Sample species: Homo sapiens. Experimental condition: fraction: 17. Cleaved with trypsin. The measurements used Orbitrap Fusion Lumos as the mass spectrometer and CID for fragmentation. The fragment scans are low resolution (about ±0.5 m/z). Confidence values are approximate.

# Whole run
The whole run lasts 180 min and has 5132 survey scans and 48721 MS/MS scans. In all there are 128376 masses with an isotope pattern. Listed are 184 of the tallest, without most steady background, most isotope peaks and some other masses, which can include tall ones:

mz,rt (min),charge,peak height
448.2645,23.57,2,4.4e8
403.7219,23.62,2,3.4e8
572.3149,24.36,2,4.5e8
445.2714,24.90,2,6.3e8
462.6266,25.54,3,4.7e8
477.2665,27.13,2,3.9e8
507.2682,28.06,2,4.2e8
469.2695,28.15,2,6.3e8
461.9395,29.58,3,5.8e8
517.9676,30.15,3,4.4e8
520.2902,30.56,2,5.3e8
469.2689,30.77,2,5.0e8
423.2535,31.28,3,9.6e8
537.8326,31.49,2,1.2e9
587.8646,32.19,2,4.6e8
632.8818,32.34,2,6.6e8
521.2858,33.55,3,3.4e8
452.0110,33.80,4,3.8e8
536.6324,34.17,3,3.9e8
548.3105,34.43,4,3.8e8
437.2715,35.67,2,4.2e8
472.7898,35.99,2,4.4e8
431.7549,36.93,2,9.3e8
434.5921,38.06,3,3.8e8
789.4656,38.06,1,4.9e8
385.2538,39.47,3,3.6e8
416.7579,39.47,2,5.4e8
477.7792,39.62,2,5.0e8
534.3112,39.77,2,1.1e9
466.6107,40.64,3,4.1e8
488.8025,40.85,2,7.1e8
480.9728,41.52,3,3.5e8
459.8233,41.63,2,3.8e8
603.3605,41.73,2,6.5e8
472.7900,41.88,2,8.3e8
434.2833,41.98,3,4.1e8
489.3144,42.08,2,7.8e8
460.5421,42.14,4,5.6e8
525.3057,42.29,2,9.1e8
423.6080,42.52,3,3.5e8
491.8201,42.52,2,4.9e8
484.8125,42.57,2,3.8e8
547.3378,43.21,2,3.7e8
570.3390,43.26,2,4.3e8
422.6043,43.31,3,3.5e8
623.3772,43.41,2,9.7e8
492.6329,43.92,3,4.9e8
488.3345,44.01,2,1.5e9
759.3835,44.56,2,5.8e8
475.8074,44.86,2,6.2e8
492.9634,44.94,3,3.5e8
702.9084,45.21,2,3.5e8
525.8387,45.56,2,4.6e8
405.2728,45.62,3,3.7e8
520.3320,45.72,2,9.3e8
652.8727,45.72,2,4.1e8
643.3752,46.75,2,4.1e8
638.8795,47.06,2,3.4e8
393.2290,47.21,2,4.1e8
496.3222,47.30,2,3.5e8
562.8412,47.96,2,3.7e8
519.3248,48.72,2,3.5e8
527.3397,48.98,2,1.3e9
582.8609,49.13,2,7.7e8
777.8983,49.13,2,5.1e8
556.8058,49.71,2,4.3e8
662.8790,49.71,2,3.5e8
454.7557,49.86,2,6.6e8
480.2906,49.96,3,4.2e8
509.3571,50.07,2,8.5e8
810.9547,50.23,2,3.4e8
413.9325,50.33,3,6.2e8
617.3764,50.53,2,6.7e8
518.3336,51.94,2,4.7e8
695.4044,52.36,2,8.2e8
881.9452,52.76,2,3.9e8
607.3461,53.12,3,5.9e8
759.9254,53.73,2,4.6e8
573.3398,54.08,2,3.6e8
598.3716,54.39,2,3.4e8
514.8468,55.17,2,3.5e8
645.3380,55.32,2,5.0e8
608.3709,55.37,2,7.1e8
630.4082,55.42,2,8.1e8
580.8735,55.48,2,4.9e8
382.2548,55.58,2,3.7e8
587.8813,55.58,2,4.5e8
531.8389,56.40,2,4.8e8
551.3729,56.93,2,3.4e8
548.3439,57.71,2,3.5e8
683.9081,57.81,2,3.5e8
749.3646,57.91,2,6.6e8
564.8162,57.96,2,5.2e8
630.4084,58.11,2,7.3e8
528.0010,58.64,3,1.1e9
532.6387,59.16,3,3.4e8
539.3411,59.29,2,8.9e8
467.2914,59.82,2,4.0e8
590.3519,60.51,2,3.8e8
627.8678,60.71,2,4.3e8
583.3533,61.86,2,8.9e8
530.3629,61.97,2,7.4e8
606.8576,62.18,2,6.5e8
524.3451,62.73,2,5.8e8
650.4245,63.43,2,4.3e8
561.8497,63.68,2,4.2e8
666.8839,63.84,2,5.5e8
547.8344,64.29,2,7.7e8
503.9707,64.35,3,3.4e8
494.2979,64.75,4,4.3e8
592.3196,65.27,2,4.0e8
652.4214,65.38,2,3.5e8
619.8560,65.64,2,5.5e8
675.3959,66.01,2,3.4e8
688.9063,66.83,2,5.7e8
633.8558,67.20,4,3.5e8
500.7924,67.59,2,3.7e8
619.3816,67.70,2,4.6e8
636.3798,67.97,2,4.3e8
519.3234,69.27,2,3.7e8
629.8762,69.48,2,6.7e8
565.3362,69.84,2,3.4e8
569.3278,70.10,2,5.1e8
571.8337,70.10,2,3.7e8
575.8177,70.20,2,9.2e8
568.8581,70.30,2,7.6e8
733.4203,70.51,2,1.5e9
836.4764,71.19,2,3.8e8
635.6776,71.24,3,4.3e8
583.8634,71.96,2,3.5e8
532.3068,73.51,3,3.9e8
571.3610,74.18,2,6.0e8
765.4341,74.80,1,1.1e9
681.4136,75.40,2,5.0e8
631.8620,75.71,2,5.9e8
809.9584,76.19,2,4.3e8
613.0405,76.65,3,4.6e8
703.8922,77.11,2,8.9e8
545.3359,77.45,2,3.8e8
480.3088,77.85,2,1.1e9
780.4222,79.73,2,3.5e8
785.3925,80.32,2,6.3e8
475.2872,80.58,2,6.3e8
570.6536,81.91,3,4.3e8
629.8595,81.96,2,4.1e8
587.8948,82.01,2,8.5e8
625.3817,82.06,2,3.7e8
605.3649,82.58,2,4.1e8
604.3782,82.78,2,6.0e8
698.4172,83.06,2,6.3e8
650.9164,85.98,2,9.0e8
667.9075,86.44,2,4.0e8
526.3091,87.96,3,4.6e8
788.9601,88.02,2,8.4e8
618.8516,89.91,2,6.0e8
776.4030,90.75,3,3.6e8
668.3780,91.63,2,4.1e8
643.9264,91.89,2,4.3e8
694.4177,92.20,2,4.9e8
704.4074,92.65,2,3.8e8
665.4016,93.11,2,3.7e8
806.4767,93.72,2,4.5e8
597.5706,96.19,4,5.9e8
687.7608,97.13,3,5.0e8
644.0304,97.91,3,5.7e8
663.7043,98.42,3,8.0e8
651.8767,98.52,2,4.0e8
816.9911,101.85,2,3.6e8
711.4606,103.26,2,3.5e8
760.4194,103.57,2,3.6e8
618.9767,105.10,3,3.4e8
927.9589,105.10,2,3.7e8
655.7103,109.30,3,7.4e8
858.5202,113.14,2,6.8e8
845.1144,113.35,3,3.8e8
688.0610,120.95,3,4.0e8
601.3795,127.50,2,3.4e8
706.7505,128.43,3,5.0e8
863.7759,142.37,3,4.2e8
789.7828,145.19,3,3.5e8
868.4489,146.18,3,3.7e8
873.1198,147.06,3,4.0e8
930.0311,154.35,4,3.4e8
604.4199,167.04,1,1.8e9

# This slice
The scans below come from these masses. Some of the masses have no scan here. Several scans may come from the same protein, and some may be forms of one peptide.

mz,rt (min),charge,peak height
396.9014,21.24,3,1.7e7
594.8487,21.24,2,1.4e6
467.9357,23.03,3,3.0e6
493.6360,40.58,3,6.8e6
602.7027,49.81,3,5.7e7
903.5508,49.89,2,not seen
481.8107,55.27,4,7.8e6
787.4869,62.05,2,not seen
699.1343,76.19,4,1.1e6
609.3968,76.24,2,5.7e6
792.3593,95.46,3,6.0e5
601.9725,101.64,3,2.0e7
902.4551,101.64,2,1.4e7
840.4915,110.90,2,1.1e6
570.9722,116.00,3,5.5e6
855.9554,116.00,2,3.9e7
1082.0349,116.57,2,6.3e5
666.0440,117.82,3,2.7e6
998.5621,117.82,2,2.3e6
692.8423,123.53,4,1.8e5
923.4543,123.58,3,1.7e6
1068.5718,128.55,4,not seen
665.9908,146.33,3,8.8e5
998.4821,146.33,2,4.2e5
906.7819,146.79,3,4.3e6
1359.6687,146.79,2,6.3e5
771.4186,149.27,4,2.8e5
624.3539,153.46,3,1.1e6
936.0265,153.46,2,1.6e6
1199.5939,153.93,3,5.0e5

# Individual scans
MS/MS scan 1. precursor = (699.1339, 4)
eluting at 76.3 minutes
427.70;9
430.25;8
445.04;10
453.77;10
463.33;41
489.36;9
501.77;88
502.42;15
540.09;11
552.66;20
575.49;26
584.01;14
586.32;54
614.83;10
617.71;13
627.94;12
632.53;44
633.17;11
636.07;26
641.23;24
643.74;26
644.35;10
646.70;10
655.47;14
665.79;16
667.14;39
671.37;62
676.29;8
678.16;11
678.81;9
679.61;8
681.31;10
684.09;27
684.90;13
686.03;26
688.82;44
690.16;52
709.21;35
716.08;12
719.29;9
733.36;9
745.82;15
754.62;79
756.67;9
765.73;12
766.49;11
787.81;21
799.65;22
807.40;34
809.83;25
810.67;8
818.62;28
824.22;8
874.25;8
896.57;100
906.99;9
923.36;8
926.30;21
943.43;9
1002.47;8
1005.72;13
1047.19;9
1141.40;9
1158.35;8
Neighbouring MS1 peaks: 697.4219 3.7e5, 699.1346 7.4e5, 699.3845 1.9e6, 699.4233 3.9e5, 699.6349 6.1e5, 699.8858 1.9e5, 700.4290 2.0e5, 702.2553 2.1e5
Match: [+229.1629]-TPQQTSASQQMLNFPDK[+229.1629]GK[+229.1629]
How sure: firm, 99%
Source protein: SWI/SNF complex subunit SMARCC2 (SMARCC2, Q8TAQ2)
What each peak is:
| m/z | ion |
|---|---|
| 896.57 | b14++ |
| 501.77 | y5++ |
| 754.62 | y9++ |
| 632.53 | y7++ |
| 709.21 | b11++ |
| 818.62 | y10++ |
| 643.74 | b10++ |
| 575.49 | y6++ |
| 926.30 | y12++ |
| 943.43 | b7+ |

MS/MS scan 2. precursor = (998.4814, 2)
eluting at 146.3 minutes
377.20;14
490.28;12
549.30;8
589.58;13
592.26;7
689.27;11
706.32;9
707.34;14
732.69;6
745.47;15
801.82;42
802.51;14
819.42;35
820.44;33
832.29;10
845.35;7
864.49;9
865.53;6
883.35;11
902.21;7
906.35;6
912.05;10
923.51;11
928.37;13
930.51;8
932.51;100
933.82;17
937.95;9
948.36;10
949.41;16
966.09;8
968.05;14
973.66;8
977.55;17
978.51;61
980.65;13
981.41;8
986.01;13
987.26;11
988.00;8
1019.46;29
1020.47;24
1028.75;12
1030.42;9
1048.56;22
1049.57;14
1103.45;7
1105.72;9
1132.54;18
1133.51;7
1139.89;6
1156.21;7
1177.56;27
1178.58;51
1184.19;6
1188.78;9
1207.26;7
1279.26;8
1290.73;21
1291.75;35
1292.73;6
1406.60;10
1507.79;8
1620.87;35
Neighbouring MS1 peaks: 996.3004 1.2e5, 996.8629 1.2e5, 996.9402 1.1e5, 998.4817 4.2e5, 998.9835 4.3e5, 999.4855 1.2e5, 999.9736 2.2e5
Match: [+229.1629]-TAFDEAIAELDTLNED
How sure: firm, 99%
Source protein: 14-3-3 protein theta (YWHAQ, P27348)
What each peak is:
| m/z | ion |
|---|---|
| 819.42 | y7+ |
| 1019.46 | y9+ |
| 1177.56 | b9+ |
| 1020.47 | y9+ isotope |
| 1048.56 | b8+ |
| 1290.73 | b10+ |
| 1132.54 | y10+ |
| 977.55 | b7+ |
| 1049.57 | b8+ isotope |
| 377.20 | y3+ |
| 490.28 | y4+ |
| 689.27 | y6-NH3+ |
| 948.36 | y8+ |
| 864.49 | b6+ |
| 706.32 | y6+ |
| 930.51 | y8-H2O+ |
| 549.30 | b3+ |
| 1133.51 | y10+ isotope |
| 865.53 | b6+ isotope |

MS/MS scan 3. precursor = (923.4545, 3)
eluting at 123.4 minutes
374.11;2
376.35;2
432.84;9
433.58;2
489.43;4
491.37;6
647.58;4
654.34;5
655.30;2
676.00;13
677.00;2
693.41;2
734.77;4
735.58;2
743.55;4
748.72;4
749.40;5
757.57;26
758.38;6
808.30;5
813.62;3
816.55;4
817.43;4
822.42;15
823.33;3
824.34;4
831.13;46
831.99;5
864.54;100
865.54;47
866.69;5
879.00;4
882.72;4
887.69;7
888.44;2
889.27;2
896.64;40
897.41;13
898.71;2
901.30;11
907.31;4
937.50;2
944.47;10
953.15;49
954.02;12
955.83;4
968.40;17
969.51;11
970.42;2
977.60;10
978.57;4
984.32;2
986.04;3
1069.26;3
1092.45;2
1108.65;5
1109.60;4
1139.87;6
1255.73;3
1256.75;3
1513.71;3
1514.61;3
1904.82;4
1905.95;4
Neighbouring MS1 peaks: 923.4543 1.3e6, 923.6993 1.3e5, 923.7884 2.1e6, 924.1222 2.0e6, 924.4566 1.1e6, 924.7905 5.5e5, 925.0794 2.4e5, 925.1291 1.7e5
Match: [+229.1629]-YQTDC[+57.0215]APNNGYFMIPLYDK[+229.1629]
How sure: firm, 99%
Source protein: BOS complex subunit NOMO1 (NOMO1, Q15155) (or a close relative)
What each peak is:
| m/z | ion |
|---|---|
| 864.54 | y5+ |
| 953.15 | b14++ |
| 865.54 | y5+ isotope |
| 831.13 | b12++ |
| 896.64 | b13++ |
| 757.57 | b11++ |
| 968.40 | b6+ |
| 676.00 | b10++ |
| 969.51 | b6+ isotope |
| 901.30 | y13++ |
| 977.60 | y6+ |
| 432.84 | y5++ |
| 491.37 | y2+ |
| 654.34 | y3+ |
| 1108.65 | y7+ |
| 749.40 | y4-H2O+ |
| 1905.95 | b14+ isotope |
| 1904.82 | b14+ |
| 978.57 | y6+ isotope |
| 489.43 | y6++ |
| 1109.60 | y7+ isotope |
| 1513.71 | b11+ |
| 1514.61 | b11+ isotope |
| 1255.73 | y8+ |
| 655.30 | y3+ isotope |
| 376.35 | y1+ |

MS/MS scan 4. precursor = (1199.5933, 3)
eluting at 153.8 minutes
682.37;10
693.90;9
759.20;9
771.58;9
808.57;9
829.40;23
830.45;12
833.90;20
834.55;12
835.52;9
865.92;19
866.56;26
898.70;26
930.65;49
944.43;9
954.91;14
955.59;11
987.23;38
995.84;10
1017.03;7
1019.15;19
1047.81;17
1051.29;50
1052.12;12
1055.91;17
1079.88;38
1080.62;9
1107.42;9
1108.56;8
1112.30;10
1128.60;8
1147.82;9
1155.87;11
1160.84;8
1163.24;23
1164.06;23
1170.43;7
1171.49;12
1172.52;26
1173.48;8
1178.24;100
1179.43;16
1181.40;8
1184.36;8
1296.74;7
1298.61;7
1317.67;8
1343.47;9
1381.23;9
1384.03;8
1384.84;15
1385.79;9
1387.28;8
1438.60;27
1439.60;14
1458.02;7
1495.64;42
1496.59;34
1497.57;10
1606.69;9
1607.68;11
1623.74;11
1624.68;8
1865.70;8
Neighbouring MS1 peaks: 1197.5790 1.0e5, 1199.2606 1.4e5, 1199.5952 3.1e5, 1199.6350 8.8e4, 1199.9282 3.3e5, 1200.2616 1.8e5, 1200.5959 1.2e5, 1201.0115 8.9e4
Match: [+229.1629]-M[+15.9949]TK[+229.1629]PPVQEMVDELQGPFSYDFSYWAR via the M+1 peak
How sure: good, 90%
Source protein: BOS complex subunit NOMO1 (NOMO1, Q15155) (or a close relative)
What each peak is:
| m/z | ion |
|---|---|
| 1051.29 | b14++ |
| 930.65 | b12++ |
| 1495.64 | y12+ |
| 987.23 | b13++ |
| 1079.88 | b15++ |
| 1496.59 | y12+ isotope |
| 1438.60 | y11+ |
| 829.40 | y6+ |
| 865.92 | b11++ |
| 1439.60 | y11+ isotope |
| 830.45 | y6+ isotope |
| 1607.68 | y13-NH3+ isotope |
| 1623.74 | y13+ |
| 682.37 | y5+ |
| 759.20 | b9++ |
| 1107.42 | y8+ |
| 808.57 | b10++ |
| 1606.69 | y13-NH3+ |
| 1381.23 | y23++ |
| 944.43 | y7+ |
| 1624.68 | y13+ isotope |
| 1865.70 | y15+ |
| 1108.56 | y8+ isotope |
| 1317.67 | b19-H2O++ |
| 1384.03 | b20++ |
| 1128.60 | b6+ |
| 1170.43 | y19++ |
| 1458.02 | b21++ |

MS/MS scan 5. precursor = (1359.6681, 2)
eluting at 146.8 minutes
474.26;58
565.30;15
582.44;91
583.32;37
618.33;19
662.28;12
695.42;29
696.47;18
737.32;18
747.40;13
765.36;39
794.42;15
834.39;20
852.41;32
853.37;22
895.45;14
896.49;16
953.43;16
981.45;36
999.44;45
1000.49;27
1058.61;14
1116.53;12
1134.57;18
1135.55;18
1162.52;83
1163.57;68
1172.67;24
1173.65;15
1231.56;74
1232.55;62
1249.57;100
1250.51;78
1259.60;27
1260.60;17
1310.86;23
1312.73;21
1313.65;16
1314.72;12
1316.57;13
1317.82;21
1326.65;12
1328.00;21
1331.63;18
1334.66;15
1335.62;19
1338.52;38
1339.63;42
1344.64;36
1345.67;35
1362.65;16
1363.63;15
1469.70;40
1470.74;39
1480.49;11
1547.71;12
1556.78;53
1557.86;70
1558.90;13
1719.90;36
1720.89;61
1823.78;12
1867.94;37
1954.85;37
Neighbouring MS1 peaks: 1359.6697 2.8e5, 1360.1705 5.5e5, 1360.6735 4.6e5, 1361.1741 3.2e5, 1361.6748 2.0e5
Match: [+229.1629]-EDGSFSFYSLPSGGYTVIPFYR
How sure: firm, 99%
Source protein: BOS complex subunit NOMO1 (NOMO1, Q15155) (or a close relative)
What each peak is:
| m/z | ion |
|---|---|
| 1249.57 | b9+ |
| 582.44 | y4+ |
| 1162.52 | b8+ |
| 1250.51 | b9+ isotope |
| 1231.56 | b9-H2O+ |
| 1163.57 | b8+ isotope |
| 1232.55 | b9-H2O+ isotope |
| 474.26 | b2+ |
| 1556.78 | y14+ |
| 999.44 | b7+ |
| 1469.70 | y13+ |
| 765.36 | b5+ |
| 1470.74 | y13+ isotope |
| 583.32 | y4+ isotope |
| 1719.90 | y15+ |
| 1344.64 | b10-H2O+ |
| 981.45 | b7-H2O+ |
| 1345.67 | b10-H2O+ isotope |
| 852.41 | b6+ |
| 695.42 | y5+ |
| 1259.60 | y11+ |
| 1000.49 | b7+ isotope |
| 1172.67 | y10+ |
| 853.37 | b6+ isotope |
| 834.39 | b6-H2O+ |
| 618.33 | b4+ |
| 737.32 | a5+ |
| 1134.57 | a8+ |
| 1260.60 | y11+ isotope |
| 1362.65 | b10+ |
| 1363.63 | b10+ isotope |
| 1173.65 | y10+ isotope |
| 1334.66 | a10+ |
| 565.30 | y4-NH3+ |
| 794.42 | y6+ |
| 1058.61 | y8+ |
| 895.45 | y7+ |
| 747.40 | b5-H2O+ |
| 1823.78 | b15+ |

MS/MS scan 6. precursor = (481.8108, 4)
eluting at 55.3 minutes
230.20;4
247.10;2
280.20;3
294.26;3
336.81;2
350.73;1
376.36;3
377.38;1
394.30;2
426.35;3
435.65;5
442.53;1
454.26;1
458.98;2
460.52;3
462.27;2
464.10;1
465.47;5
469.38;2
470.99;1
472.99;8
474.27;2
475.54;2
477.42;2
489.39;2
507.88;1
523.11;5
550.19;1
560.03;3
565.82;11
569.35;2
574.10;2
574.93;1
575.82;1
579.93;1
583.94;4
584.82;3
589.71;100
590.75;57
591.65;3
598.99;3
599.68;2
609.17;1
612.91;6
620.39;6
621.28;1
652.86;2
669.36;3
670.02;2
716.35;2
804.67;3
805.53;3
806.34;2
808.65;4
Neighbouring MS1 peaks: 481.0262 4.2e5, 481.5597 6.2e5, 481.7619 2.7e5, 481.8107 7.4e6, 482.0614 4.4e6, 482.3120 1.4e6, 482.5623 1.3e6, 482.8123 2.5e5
Match: [+229.1629]-K[+229.1629]LSC[+57.0215]K[+229.1629]PFK[+229.1629]
How sure: good, 90%
Source protein: Polypeptide N-acetylgalactosaminyltransferase 2 (GALNT2, Q10471)
What each peak is:
| m/z | ion |
|---|---|
| 620.39 | y3+ |
| 612.91 | y6++ |
| 376.36 | y1+ |
| 669.36 | y7++ |
| 294.26 | b1++ |
| 621.28 | y3+ isotope |
| 377.38 | y1+ isotope |

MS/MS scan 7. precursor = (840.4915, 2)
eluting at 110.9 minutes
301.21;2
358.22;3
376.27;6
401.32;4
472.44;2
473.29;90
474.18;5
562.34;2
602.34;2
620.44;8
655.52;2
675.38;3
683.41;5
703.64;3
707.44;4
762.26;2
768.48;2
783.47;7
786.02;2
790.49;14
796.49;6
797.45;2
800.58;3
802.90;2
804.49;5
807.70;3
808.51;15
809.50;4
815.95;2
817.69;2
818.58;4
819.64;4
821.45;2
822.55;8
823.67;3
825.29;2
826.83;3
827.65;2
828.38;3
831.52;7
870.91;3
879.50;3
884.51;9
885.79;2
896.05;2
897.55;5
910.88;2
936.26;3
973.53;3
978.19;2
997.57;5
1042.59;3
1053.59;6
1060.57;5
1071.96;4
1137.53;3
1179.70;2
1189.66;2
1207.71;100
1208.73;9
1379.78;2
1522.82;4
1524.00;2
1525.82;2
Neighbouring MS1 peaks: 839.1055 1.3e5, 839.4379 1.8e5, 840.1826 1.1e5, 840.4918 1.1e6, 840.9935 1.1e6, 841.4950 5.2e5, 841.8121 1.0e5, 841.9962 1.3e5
Match: [+229.1629]-AGDPILTYFPK[+229.1629]
How sure: firm, 99%
Source protein: Tectonic-3 (TCTN3, Q6NUS6)
What each peak is:
| m/z | ion |
|---|---|
| 1207.71 | y8+ |
| 473.29 | y2+ or b3+ |
| 884.51 | y5+ |
| 1208.73 | y8+ isotope |
| 620.44 | y3+ |
| 783.47 | y4+ |
| 831.52 | precursor-H2O++ |
| 796.49 | b6+ |
| 376.27 | y1+ |
| 997.57 | y6+ |
| 1060.57 | b8+ |
| 683.41 | b5+ |
| 897.55 | b7+ |
| 879.50 | b7-H2O+ |
| 1042.59 | b8-H2O+ |
| 768.48 | a6+ |
| 1379.78 | y10+ |
| 797.45 | b6+ isotope |
| 301.21 | b1+ |

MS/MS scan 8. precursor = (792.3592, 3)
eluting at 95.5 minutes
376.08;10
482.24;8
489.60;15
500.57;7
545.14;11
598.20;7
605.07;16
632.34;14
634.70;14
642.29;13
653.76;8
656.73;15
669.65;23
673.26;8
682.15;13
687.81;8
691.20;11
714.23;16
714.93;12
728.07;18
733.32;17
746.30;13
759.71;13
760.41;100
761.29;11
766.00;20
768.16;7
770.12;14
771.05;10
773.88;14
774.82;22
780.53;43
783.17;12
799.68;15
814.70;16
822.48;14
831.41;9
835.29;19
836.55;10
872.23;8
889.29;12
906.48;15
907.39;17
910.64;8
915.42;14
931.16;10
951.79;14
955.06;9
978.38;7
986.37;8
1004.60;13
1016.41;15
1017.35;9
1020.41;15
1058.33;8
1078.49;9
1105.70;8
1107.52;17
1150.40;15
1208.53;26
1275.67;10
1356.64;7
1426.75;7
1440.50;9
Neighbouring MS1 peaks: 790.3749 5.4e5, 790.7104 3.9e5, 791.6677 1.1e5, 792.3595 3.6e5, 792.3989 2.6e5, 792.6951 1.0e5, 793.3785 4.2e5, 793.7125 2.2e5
Match: [+229.1629]-LVFDNC[+57.0215]ETFNEDDSDIGR
How sure: good, 90%
Source protein: Bromodomain adjacent to zinc finger domain protein 2B (BAZ2B, Q9UIF8)
What each peak is:
| m/z | ion |
|---|---|
| 760.41 | y7-NH3+ |
| 1208.53 | b8+ |
| 1107.52 | b7+ |
| 906.48 | y8+ |
| 1020.41 | y9+ |
| 634.70 | y11++ |
| 889.29 | y8-NH3+ |
| 761.29 | y7-NH3+ isotope |
| 836.55 | y14++ |
| 978.38 | b6+ |

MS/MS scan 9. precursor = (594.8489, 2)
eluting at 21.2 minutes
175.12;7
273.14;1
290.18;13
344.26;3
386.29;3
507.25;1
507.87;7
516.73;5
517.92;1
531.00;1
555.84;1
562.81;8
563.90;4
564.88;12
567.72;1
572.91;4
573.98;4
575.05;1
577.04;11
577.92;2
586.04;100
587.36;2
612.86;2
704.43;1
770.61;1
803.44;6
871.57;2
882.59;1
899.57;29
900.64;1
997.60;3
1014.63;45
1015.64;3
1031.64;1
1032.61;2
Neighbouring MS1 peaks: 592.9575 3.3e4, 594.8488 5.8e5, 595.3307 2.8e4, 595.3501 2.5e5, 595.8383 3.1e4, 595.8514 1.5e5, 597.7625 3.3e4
Match: [+229.1629]-RVLATEDR
How sure: good, 95%
Source protein: Ras-related protein Rab-9A (RAB9A, P51151)
What each peak is:
| m/z | ion |
|---|---|
| 586.04 | precursor-H2O++ |
| 1014.63 | b7+ |
| 899.57 | b6+ |
| 290.18 | y2+ |
| 507.87 | b7++ |
| 175.12 | y1+ |
| 803.44 | y7+ |
| 997.60 | b7-NH3+ |
| 386.29 | b1+ |
| 1015.64 | b7+ isotope |
| 900.64 | b6+ isotope |
| 882.59 | b6-NH3+ |

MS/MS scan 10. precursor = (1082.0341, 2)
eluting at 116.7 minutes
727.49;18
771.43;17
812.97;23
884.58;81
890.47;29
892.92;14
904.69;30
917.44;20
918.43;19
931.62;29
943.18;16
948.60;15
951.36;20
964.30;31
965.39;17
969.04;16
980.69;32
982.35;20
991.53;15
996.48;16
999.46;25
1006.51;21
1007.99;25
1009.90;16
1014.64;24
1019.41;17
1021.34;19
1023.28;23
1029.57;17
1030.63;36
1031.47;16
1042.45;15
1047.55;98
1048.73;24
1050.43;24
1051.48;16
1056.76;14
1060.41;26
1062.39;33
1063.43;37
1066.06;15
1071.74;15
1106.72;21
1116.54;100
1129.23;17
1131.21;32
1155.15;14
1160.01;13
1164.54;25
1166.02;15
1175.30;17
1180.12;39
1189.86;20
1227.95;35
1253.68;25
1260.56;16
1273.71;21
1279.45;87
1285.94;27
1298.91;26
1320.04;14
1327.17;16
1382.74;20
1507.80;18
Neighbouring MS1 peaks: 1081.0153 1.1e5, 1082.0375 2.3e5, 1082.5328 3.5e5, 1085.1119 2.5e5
Match: unassigned

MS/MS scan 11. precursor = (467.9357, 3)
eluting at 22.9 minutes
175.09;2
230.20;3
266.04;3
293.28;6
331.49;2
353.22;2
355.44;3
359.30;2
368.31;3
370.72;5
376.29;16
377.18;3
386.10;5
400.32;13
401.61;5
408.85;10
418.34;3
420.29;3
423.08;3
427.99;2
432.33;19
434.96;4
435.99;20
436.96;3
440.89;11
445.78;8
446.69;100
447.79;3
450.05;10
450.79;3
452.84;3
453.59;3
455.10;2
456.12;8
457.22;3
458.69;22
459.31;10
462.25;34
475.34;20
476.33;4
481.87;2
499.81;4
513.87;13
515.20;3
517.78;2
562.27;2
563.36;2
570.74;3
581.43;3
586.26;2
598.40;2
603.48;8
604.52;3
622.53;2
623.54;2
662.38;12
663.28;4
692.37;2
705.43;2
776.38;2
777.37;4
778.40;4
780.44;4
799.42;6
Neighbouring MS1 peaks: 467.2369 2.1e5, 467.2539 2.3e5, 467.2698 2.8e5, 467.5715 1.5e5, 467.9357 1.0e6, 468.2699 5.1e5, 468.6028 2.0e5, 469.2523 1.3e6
Match: [+229.1629]-EGVM[+15.9949]HQVK[+229.1629]
How sure: firm, 98%
Source protein: E3 ubiquitin-protein ligase TRIP12 (TRIP12, Q14669)
What each peak is:
| m/z | ion |
|---|---|
| 462.25 | precursor-H2O+++ |
| 475.34 | y2+ |
| 376.29 | y1+ |
| 513.87 | b7++ |
| 400.32 | b5++ |
| 662.38 | b4+ |
| 603.48 | y3+ |
| 799.42 | b5+ |
| 370.72 | y4++ |
| 663.28 | b4+ isotope |
| 476.33 | y2+ isotope |
| 377.18 | y1+ isotope |
| 604.52 | y3+ isotope |

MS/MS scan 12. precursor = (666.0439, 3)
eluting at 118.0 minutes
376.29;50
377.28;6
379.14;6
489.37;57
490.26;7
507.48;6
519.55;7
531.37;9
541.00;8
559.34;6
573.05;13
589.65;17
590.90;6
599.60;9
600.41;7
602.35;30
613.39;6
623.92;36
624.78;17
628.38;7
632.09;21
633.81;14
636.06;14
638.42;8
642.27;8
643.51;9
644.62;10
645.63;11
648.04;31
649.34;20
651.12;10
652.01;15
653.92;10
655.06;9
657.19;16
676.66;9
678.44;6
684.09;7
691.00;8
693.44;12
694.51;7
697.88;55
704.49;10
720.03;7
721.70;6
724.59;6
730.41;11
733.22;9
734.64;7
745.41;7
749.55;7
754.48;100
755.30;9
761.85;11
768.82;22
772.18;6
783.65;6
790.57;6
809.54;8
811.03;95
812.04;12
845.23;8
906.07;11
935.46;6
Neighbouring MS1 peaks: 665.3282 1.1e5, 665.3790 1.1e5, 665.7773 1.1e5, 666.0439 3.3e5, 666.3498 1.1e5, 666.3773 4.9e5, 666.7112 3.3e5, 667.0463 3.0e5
Match: [+229.1629]-VMISSNAEDAFLIK[+229.1629]
How sure: firm, 99%
Source protein: DNA-directed RNA polymerase III subunit RPC2 (POLR3B, Q9NW08)
What each peak is:
| m/z | ion |
|---|---|
| 754.48 | b12++ |
| 811.03 | b13++ |
| 489.37 | y2+ |
| 697.88 | b11++ |
| 376.29 | y1+ |
| 602.35 | y3+ |
| 768.82 | y12++ |
| 531.37 | b8++ |
| 749.55 | y4+ |
| 490.26 | y2+ isotope |
| 377.28 | y1+ isotope |
| 935.46 | y6+ |

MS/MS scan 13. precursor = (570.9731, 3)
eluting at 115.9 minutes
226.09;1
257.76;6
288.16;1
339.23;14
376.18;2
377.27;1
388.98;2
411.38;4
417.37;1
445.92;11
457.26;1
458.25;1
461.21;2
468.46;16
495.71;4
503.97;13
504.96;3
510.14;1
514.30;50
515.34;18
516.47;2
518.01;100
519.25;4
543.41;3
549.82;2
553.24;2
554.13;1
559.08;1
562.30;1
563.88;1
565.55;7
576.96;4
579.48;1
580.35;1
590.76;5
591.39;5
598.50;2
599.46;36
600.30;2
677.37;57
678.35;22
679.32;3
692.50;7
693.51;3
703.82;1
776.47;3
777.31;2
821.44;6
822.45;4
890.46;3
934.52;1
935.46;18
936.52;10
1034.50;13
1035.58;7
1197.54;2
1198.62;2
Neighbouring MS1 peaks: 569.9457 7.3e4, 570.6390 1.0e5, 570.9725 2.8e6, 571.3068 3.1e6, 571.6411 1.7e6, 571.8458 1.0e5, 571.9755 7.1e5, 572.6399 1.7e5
Match: [+229.1629]-WYLENVYPELR
How sure: firm, 99%
Source protein: Polypeptide N-acetylgalactosaminyltransferase 2 (GALNT2, Q10471)
What each peak is:
| m/z | ion |
|---|---|
| 518.01 | b6++ |
| 677.37 | y5+ |
| 514.30 | y4+ |
| 599.46 | b7++ |
| 678.35 | y5+ isotope |
| 515.34 | y4+ isotope |
| 935.46 | b5+ |
| 468.46 | b5++ |
| 339.23 | y5++ |
| 1034.50 | b6+ |
| 445.92 | y7++ |
| 936.52 | b5+ isotope |
| 692.50 | b3+ |
| 1035.58 | b6+ isotope |
| 257.76 | y4++ |
| 821.44 | b4+ |
| 822.45 | b4+ isotope |
| 890.46 | y7+ |
| 776.47 | y6+ |
| 693.51 | b3+ isotope |
| 388.98 | y6++ |
| 1197.54 | b7+ |
| 777.31 | y6+ isotope |

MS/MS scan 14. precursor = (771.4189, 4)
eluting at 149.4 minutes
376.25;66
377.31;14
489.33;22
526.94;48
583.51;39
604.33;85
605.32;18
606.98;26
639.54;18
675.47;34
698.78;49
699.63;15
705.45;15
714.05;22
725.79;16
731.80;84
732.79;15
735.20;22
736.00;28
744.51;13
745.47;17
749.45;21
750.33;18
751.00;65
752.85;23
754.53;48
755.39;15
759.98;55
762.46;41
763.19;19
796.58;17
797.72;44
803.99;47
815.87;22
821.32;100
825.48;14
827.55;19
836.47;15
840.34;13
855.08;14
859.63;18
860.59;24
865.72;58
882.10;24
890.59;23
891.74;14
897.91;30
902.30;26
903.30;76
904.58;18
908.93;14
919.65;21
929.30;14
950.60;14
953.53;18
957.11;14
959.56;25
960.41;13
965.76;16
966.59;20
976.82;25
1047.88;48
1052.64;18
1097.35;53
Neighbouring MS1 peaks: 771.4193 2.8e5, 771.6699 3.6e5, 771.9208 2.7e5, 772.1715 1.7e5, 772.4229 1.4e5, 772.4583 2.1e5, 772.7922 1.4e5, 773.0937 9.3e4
Match: [+229.1629]-VVSPIIDVINM[+15.9949]DNFQYVGASADLK[+229.1629]
How sure: firm, 99%
Source protein: Polypeptide N-acetylgalactosaminyltransferase 2 (GALNT2, Q10471)
What each peak is:
| m/z | ion |
|---|---|
| 604.33 | y3+ |
| 376.25 | y1+ |
| 1097.35 | b17++ |
| 1047.88 | b16++ |
| 762.46 | y5+ |
| 675.47 | y4+ |
| 902.30 | b14++ or y14++ |
| 959.56 | y15++ |
| 890.59 | y7+ |
| 489.33 | y2+ |
| 953.53 | b7+ |
| 1052.64 | b8+ |
| 605.32 | y3+ isotope |
| 891.74 | y7+ isotope |
| 377.31 | y1+ isotope |

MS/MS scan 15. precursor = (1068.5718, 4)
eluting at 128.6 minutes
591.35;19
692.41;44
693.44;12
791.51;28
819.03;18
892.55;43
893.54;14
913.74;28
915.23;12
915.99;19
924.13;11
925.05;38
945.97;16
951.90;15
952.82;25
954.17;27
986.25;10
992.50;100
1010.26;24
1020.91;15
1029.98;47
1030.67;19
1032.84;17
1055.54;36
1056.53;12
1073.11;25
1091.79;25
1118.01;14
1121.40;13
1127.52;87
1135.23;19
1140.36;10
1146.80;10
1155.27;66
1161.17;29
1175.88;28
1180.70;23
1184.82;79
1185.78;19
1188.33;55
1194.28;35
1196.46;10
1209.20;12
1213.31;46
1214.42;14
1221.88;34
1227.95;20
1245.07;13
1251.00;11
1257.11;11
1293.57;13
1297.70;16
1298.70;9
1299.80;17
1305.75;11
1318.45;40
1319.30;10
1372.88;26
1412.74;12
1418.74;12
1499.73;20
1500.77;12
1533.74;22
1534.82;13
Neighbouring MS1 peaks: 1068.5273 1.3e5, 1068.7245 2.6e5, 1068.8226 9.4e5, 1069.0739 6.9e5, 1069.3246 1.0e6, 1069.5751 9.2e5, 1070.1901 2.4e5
Match: [+229.1629]-GASSPLITVFTDDK[+229.1629]GAYSVGPLHSDLEYTVTSQK[+229.1629]
How sure: firm, 99%
Source protein: BOS complex subunit NOMO1 (NOMO1, Q15155) (or a close relative)
What each peak is:
| m/z | ion |
|---|---|
| 992.50 | b25+++ |
| 1127.52 | y18++ or b28+++ |
| 1184.82 | b19++ |
| 1029.98 | b26+++ |
| 1213.31 | b20++ |
| 692.41 | y4+ |
| 892.55 | y6+ |
| 1318.45 | b22++ |
| 925.05 | b23+++ |
| 1055.54 | y7+ or b9+ |
| 1194.28 | b30+++ |
| 791.51 | y5+ |
| 1175.88 | b19-H2O++ |
| 1073.11 | y25+++ or b27+++ |
| 1091.79 | b17++ |
| 1010.26 | b16++ |
| 1533.74 | b13+ |
| 1499.73 | y11+ |
| 1135.23 | b18++ |
| 591.35 | y3+ |
| 819.03 | y12++ |
| 1297.70 | y9+ |
| 893.54 | y6+ isotope |
| 1534.82 | b13+ isotope |
| 1418.74 | b12+ |
| 1412.74 | y10+ |
| 1500.77 | y11+ isotope |
| 693.44 | y4+ isotope |
| 924.13 | y14++ |
| 1298.70 | y9+ isotope |

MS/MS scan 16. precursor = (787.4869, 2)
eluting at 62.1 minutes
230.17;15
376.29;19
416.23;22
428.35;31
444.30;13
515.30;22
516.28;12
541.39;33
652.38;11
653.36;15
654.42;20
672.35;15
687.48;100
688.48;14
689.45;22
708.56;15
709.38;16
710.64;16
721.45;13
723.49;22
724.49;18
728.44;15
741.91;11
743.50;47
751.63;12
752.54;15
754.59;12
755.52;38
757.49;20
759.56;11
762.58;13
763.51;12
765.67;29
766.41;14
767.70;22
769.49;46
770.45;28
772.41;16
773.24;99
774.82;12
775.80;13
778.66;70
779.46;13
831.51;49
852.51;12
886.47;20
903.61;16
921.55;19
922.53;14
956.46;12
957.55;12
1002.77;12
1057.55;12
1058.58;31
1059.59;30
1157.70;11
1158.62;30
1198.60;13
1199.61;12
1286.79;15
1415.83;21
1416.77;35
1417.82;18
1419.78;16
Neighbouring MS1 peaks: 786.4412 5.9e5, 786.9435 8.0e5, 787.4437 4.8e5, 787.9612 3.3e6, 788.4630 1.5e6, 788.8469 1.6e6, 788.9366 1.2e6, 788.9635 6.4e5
Match: [+229.1629]-TLLADK[+229.1629]GEIR
How sure: good, 85%
Source protein: Metastasis-associated protein MTA1 (MTA1, Q13330) (or a close relative)
What each peak is:
| m/z | ion |
|---|---|
| 778.66 | precursor-H2O++ |
| 831.51 | y5+ |
| 743.50 | b5+ |
| 416.23 | a2+ or y5++ |
| 1286.79 | b8+ |
| 444.30 | b2+ |
| 1157.70 | b7+ |

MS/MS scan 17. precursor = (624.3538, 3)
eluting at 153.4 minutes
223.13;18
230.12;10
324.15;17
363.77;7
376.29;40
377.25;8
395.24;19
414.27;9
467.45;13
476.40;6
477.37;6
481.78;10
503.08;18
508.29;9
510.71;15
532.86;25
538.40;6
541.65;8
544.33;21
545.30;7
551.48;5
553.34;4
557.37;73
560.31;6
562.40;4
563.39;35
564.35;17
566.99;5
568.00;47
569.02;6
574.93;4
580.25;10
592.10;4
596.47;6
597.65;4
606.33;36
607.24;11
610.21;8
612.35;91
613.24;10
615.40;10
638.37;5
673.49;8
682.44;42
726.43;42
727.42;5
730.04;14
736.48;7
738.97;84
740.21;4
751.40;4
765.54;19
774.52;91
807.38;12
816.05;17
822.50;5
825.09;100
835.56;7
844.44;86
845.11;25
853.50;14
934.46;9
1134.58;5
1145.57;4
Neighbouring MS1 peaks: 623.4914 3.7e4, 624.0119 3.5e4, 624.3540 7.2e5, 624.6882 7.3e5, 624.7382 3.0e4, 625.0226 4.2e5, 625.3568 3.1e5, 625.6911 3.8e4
Match: [+229.1629]-IAPNTPQLADIIATGF
How sure: good, 90%
Source protein: BOS complex subunit NOMO1 (NOMO1, Q15155)
What each peak is:
| m/z | ion |
|---|---|
| 825.09 | b14++ |
| 774.52 | b13++ |
| 844.44 | b15-H2O++ |
| 738.97 | b12++ |
| 682.44 | b11++ |
| 726.43 | b5+ |
| 532.86 | b8++ |
| 395.24 | y4+ |
| 765.54 | b13-H2O++ |
| 223.13 | y2+ |
| 324.15 | y3+ |
| 816.05 | b14-H2O++ |
| 730.04 | b12-H2O++ |
| 853.50 | b15++ |
| 807.38 | y8+ |
| 508.29 | y5+ |
| 414.27 | b2+ |
| 934.46 | b7-NH3+ |
| 673.49 | b11-H2O++ |
| 736.48 | y7+ |
| 727.42 | b5+ isotope |
| 1145.57 | y11+ |

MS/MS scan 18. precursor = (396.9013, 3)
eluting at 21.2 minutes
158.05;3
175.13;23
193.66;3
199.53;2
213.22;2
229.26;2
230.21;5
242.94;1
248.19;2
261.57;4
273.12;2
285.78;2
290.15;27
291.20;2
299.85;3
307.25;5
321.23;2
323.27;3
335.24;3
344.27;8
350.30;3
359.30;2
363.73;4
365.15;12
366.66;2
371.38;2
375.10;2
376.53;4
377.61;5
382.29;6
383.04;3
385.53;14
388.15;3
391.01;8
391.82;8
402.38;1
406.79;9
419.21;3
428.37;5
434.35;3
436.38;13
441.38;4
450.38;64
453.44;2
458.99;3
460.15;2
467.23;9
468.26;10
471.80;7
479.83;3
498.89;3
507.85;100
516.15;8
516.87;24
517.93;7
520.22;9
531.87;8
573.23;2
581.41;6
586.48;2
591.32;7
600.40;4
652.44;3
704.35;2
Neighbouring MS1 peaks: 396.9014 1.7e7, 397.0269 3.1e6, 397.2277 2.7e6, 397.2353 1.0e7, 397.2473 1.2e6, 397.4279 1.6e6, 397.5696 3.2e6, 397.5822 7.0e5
Same neutral mass as scan 9, at another charge and at about the same time. Recurring here: that scan's b7++, y1+ and y2+.
Match: [+229.1629]-RVLATEDR
How sure: firm, 99%
Source protein: Ras-related protein Rab-9A (RAB9A, P51151)
What each peak is:
| m/z | ion |
|---|---|
| 507.85 | b7++ |
| 450.38 | b6++ |
| 290.15 | y2+ |
| 175.13 | y1+ |
| 468.26 | b2-NH3+ |
| 467.23 | b2-H2O+ |
| 520.22 | y4+ |
| 391.01 | precursor-H2O+++ |
| 591.32 | y5+ |
| 581.41 | b3-NH3+ |
| 419.21 | y3+ |

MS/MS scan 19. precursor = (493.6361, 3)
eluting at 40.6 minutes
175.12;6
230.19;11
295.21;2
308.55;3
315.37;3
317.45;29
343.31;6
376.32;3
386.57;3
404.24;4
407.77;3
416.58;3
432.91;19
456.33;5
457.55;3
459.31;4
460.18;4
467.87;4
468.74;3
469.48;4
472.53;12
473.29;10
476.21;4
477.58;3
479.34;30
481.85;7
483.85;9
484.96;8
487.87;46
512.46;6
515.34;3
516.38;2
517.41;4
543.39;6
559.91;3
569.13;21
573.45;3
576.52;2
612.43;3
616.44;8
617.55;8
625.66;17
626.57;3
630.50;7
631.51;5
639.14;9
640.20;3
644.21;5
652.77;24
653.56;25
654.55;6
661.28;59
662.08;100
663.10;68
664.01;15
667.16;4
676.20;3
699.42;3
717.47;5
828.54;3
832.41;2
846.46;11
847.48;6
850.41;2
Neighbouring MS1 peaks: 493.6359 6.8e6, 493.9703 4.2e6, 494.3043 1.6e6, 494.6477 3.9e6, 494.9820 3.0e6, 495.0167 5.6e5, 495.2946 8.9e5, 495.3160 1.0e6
Match: [+229.1629]-LLSSSETK[+229.1629]R
How sure: firm, 99%
Source protein: Metastasis-associated protein MTA1 (MTA1, Q13330)
What each peak is:
| m/z | ion |
|---|---|
| 487.87 | precursor-H2O+++ |
| 317.45 | y3++ |
| 652.77 | b8++ |
| 569.13 | y8++ |
| 846.46 | b6+ |
| 630.50 | b4+ |
| 847.48 | b6+ isotope |
| 343.31 | b1+ |
| 175.12 | y1+ |
| 543.39 | b3+ |
| 512.46 | y7++ |
| 456.33 | b2+ |
| 717.47 | b5+ |
| 315.37 | a1+ |

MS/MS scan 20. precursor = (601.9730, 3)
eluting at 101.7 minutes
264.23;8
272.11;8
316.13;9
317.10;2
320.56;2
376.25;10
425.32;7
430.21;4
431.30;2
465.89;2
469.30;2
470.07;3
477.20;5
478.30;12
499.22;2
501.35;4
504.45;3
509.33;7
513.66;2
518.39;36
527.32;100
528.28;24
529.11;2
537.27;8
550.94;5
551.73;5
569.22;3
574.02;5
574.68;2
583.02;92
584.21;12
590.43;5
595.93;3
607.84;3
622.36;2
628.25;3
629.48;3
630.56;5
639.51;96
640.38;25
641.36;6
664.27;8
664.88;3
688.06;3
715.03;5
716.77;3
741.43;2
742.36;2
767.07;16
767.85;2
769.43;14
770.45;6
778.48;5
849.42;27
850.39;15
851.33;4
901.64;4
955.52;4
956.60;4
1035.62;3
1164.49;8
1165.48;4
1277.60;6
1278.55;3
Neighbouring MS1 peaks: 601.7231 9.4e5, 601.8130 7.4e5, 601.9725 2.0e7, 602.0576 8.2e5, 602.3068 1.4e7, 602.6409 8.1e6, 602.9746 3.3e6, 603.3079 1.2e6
Match: [+229.1629]-FC[+57.0215]PSGAWELPGTPR
How sure: firm, 99%
Source protein: General transcription factor 3C polypeptide 2 (GTF3C2, Q8WUA4)
What each peak is:
| m/z | ion |
|---|---|
| 527.32 | y5+ |
| 639.51 | b9++ |
| 583.02 | b8++ |
| 518.39 | b7++ |
| 849.42 | b6+ |
| 640.38 | y6+ |
| 528.28 | y5+ isotope |
| 767.07 | b12++ |
| 850.39 | b6+ isotope |
| 769.43 | y7+ |
| 478.30 | y8++ |
| 376.25 | y7-H2O++ |
| 1164.49 | b8+ |
| 272.11 | y2+ |
| 537.27 | b2+ |
| 264.23 | y5++ |
| 1277.60 | b9+ |
| 641.36 | y6+ isotope |
| 770.45 | y7+ isotope |
| 778.48 | b5+ |
| 1165.48 | b8+ isotope |
| 430.21 | y4+ |
| 955.52 | y8+ |
| 1035.62 | b7+ |
| 1278.55 | b9+ isotope |
| 622.36 | y6-H2O+ |

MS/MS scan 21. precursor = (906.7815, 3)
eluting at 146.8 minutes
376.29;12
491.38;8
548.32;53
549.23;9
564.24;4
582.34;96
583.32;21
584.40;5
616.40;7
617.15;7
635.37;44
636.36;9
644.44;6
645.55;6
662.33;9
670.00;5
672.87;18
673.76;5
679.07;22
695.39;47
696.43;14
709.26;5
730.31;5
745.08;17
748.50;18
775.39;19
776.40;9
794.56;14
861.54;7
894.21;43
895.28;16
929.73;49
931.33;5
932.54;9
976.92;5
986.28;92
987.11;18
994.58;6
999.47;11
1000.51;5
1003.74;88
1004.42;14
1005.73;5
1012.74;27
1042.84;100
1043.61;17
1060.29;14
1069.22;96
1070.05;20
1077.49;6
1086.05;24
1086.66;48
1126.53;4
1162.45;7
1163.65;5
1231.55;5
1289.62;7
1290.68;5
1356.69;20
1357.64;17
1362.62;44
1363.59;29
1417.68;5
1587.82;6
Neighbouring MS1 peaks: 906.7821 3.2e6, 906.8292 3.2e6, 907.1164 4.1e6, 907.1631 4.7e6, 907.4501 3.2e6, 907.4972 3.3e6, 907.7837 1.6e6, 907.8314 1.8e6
The same neutral mass as scan 5, at another charge and at about the same time. Shared peaks include scan 5's b7+, b8+, b10+, y4+, y5+ and y6+.
Match: [+229.1629]-EDGSFSFYSLPSGGYTVIPFYR
How sure: good, 90%
Source protein: BOS complex subunit NOMO1 (NOMO1, Q15155) (or a close relative)
What each peak is:
| m/z | ion |
|---|---|
| 1069.22 | b18++ |
| 582.34 | y4+ |
| 1003.74 | b17-H2O++ |
| 695.39 | y5+ |
| 1362.62 | b10+ |
| 1363.59 | b10+ isotope |
| 1012.74 | b17++ |
| 679.07 | y12++ |
| 583.32 | y4+ isotope |
| 1356.69 | y12+ |
| 1357.64 | y12+ isotope |
| 794.56 | y6+ |
| 696.43 | y5+ isotope |
| 1060.29 | b18-H2O++ |
| 999.47 | b7+ |
| 1162.45 | b8+ |
| 670.00 | y12-H2O++ |
| 1163.65 | b8+ isotope |
| 1231.55 | b9-H2O+ |
| 730.31 | b11++ |
| 1000.51 | b7+ isotope |
| 564.24 | y4-H2O+ |

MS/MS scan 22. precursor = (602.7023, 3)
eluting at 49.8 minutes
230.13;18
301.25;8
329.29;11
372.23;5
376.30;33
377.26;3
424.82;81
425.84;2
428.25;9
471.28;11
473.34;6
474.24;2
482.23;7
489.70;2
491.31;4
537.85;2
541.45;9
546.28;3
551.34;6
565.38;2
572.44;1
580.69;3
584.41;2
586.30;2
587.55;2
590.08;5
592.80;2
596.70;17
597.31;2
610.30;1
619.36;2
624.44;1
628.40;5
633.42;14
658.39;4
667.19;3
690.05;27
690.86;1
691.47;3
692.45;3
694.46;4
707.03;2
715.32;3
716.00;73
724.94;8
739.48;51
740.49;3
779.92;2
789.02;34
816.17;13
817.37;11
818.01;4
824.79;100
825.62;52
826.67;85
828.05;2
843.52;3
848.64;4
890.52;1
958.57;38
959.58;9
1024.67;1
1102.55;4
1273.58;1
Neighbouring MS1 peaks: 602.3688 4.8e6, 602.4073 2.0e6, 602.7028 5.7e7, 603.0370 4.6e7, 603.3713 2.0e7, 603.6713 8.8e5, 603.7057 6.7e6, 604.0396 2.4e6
Match: [+229.1629]-VVLSSQDK[+229.1629]DK[+229.1629]
How sure: firm, 99%
Source protein: BOS complex subunit NOMO1 (NOMO1, Q15155) (or a close relative)
What each peak is:
| m/z | ion |
|---|---|
| 424.82 | y3++ |
| 716.00 | b9++ |
| 739.48 | y9++ |
| 958.57 | b7+ |
| 376.30 | y1+ |
| 690.05 | y8++ |
| 596.70 | precursor-H2O+++ |
| 633.42 | y7++ |
| 329.29 | b1+ |
| 541.45 | b3+ |
| 428.25 | b2+ |
| 959.58 | b7+ isotope |
| 301.25 | a1+ |
| 482.23 | y4++ |
| 473.34 | y2-H2O+ |
| 628.40 | b4+ |
| 590.08 | y6++ |
| 658.39 | b8++ |
| 848.64 | y3+ |
| 491.31 | y2+ |
| 546.28 | y5++ |
| 377.26 | y1+ isotope |
| 843.52 | b6+ |
| 474.24 | y2-H2O+ isotope |

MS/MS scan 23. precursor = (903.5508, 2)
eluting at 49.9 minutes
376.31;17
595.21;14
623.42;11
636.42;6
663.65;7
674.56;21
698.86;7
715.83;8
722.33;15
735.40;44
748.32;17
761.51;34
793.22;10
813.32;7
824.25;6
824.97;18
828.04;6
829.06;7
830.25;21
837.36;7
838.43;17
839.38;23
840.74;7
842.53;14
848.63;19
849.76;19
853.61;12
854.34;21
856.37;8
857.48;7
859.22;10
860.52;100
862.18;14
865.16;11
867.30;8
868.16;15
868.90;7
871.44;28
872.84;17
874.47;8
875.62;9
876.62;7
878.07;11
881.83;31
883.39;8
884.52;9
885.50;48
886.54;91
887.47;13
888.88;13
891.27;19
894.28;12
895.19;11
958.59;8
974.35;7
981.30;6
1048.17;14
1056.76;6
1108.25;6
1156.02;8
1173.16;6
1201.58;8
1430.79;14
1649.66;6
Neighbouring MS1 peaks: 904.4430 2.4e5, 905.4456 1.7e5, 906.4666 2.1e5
Same neutral mass as scan 22, at another charge and at about the same time. The peaks in common include scan 22's b7+, y1+ and y3+.
Match: [+229.1629]-VVLSSQDK[+229.1629]DK[+229.1629]
How sure: good, 90%
Source protein: BOS complex subunit NOMO1 (NOMO1, Q15155) (or a close relative)
What each peak is:
| m/z | ion |
|---|---|
| 848.63 | y3+ |
| 376.31 | y1+ |
| 1430.79 | b9+ |
| 958.59 | b7+ |

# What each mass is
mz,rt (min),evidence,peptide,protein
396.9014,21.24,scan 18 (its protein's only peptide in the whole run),[+229.1629]-RVLATEDR,RAB9A (rests on one peptide)
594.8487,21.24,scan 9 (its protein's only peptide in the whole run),[+229.1629]-RVLATEDR,RAB9A (rests on one peptide)
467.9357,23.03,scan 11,[+229.1629]-EGVM[+15.9949]HQVK[+229.1629],TRIP12
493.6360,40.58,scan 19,[+229.1629]-LLSSSETK[+229.1629]R,MTA1
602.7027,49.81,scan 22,[+229.1629]-VVLSSQDK[+229.1629]DK[+229.1629],NOMO1 (or a close relative)
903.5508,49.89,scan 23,[+229.1629]-VVLSSQDK[+229.1629]DK[+229.1629],NOMO1 (or a close relative)
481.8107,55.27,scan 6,[+229.1629]-K[+229.1629]LSC[+57.0215]K[+229.1629]PFK[+229.1629],GALNT2
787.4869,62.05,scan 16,[+229.1629]-TLLADK[+229.1629]GEIR,MTA1 (or a close relative)
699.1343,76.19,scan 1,[+229.1629]-TPQQTSASQQMLNFPDK[+229.1629]GK[+229.1629],SMARCC2
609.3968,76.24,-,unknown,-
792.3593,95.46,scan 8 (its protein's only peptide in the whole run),[+229.1629]-LVFDNC[+57.0215]ETFNEDDSDIGR,BAZ2B (rests on one peptide)
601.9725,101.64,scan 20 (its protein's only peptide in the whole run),[+229.1629]-FC[+57.0215]PSGAWELPGTPR,GTF3C2 (rests on one peptide)
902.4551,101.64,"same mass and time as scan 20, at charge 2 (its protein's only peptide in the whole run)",[+229.1629]-FC[+57.0215]PSGAWELPGTPR,GTF3C2 (rests on one peptide)
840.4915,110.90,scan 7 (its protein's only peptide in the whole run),[+229.1629]-AGDPILTYFPK[+229.1629],TCTN3 (rests on one peptide)
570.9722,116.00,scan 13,[+229.1629]-WYLENVYPELR,GALNT2
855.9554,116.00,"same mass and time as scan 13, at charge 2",[+229.1629]-WYLENVYPELR,GALNT2
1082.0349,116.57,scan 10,unknown,-
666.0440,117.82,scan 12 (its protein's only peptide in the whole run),[+229.1629]-VMISSNAEDAFLIK[+229.1629],POLR3B (rests on one peptide)
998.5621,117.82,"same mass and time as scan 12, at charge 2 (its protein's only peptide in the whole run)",[+229.1629]-VMISSNAEDAFLIK[+229.1629],POLR3B (rests on one peptide)
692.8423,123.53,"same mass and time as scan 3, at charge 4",[+229.1629]-YQTDC[+57.0215]APNNGYFMIPLYDK[+229.1629],NOMO1 (or a close relative)
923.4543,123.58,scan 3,[+229.1629]-YQTDC[+57.0215]APNNGYFMIPLYDK[+229.1629],NOMO1 (or a close relative)
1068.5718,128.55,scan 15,[+229.1629]-GASSPLITVFTDDK[+229.1629]GAYSVGPLHSDLEYTVTSQK[+229.1629],NOMO1 (or a close relative)
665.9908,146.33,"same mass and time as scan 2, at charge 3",[+229.1629]-TAFDEAIAELDTLNED,YWHAQ
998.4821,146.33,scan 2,[+229.1629]-TAFDEAIAELDTLNED,YWHAQ
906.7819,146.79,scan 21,[+229.1629]-EDGSFSFYSLPSGGYTVIPFYR,NOMO1 (or a close relative)
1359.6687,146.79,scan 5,[+229.1629]-EDGSFSFYSLPSGGYTVIPFYR,NOMO1 (or a close relative)
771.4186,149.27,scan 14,[+229.1629]-VVSPIIDVINM[+15.9949]DNFQYVGASADLK[+229.1629],GALNT2
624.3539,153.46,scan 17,[+229.1629]-IAPNTPQLADIIATGF,NOMO1
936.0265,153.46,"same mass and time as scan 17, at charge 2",[+229.1629]-IAPNTPQLADIIATGF,NOMO1
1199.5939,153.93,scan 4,[+229.1629]-M[+15.9949]TK[+229.1629]PPVQEMVDELQGPFSYDFSYWAR via the M+1 peak,NOMO1 (or a close relative)

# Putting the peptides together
- Scans 3, 4, 5, 15, 17, 21, 22 and 23: 6 peptides of BOS complex subunit NOMO1 (NOMO1, Q15155). These scans cover residues 67-85, 275-296, 393-408, 431-440, 733-758 and 822-855 of its 1222 residues. 5 of the peptides could also come from a close relative.
- Scans 6, 13 and 14: 3 peptides of Polypeptide N-acetylgalactosaminyltransferase 2 (GALNT2, Q10471). These scans cover residues 248-271 and 420-438 of its 571 residues.
- Scans 16 and 19: 2 peptides of Metastasis-associated protein MTA1 (MTA1, Q13330). These scans cover residues 159-168 and 671-679 of its 715 residues. 1 of the peptides could also come from a close relative.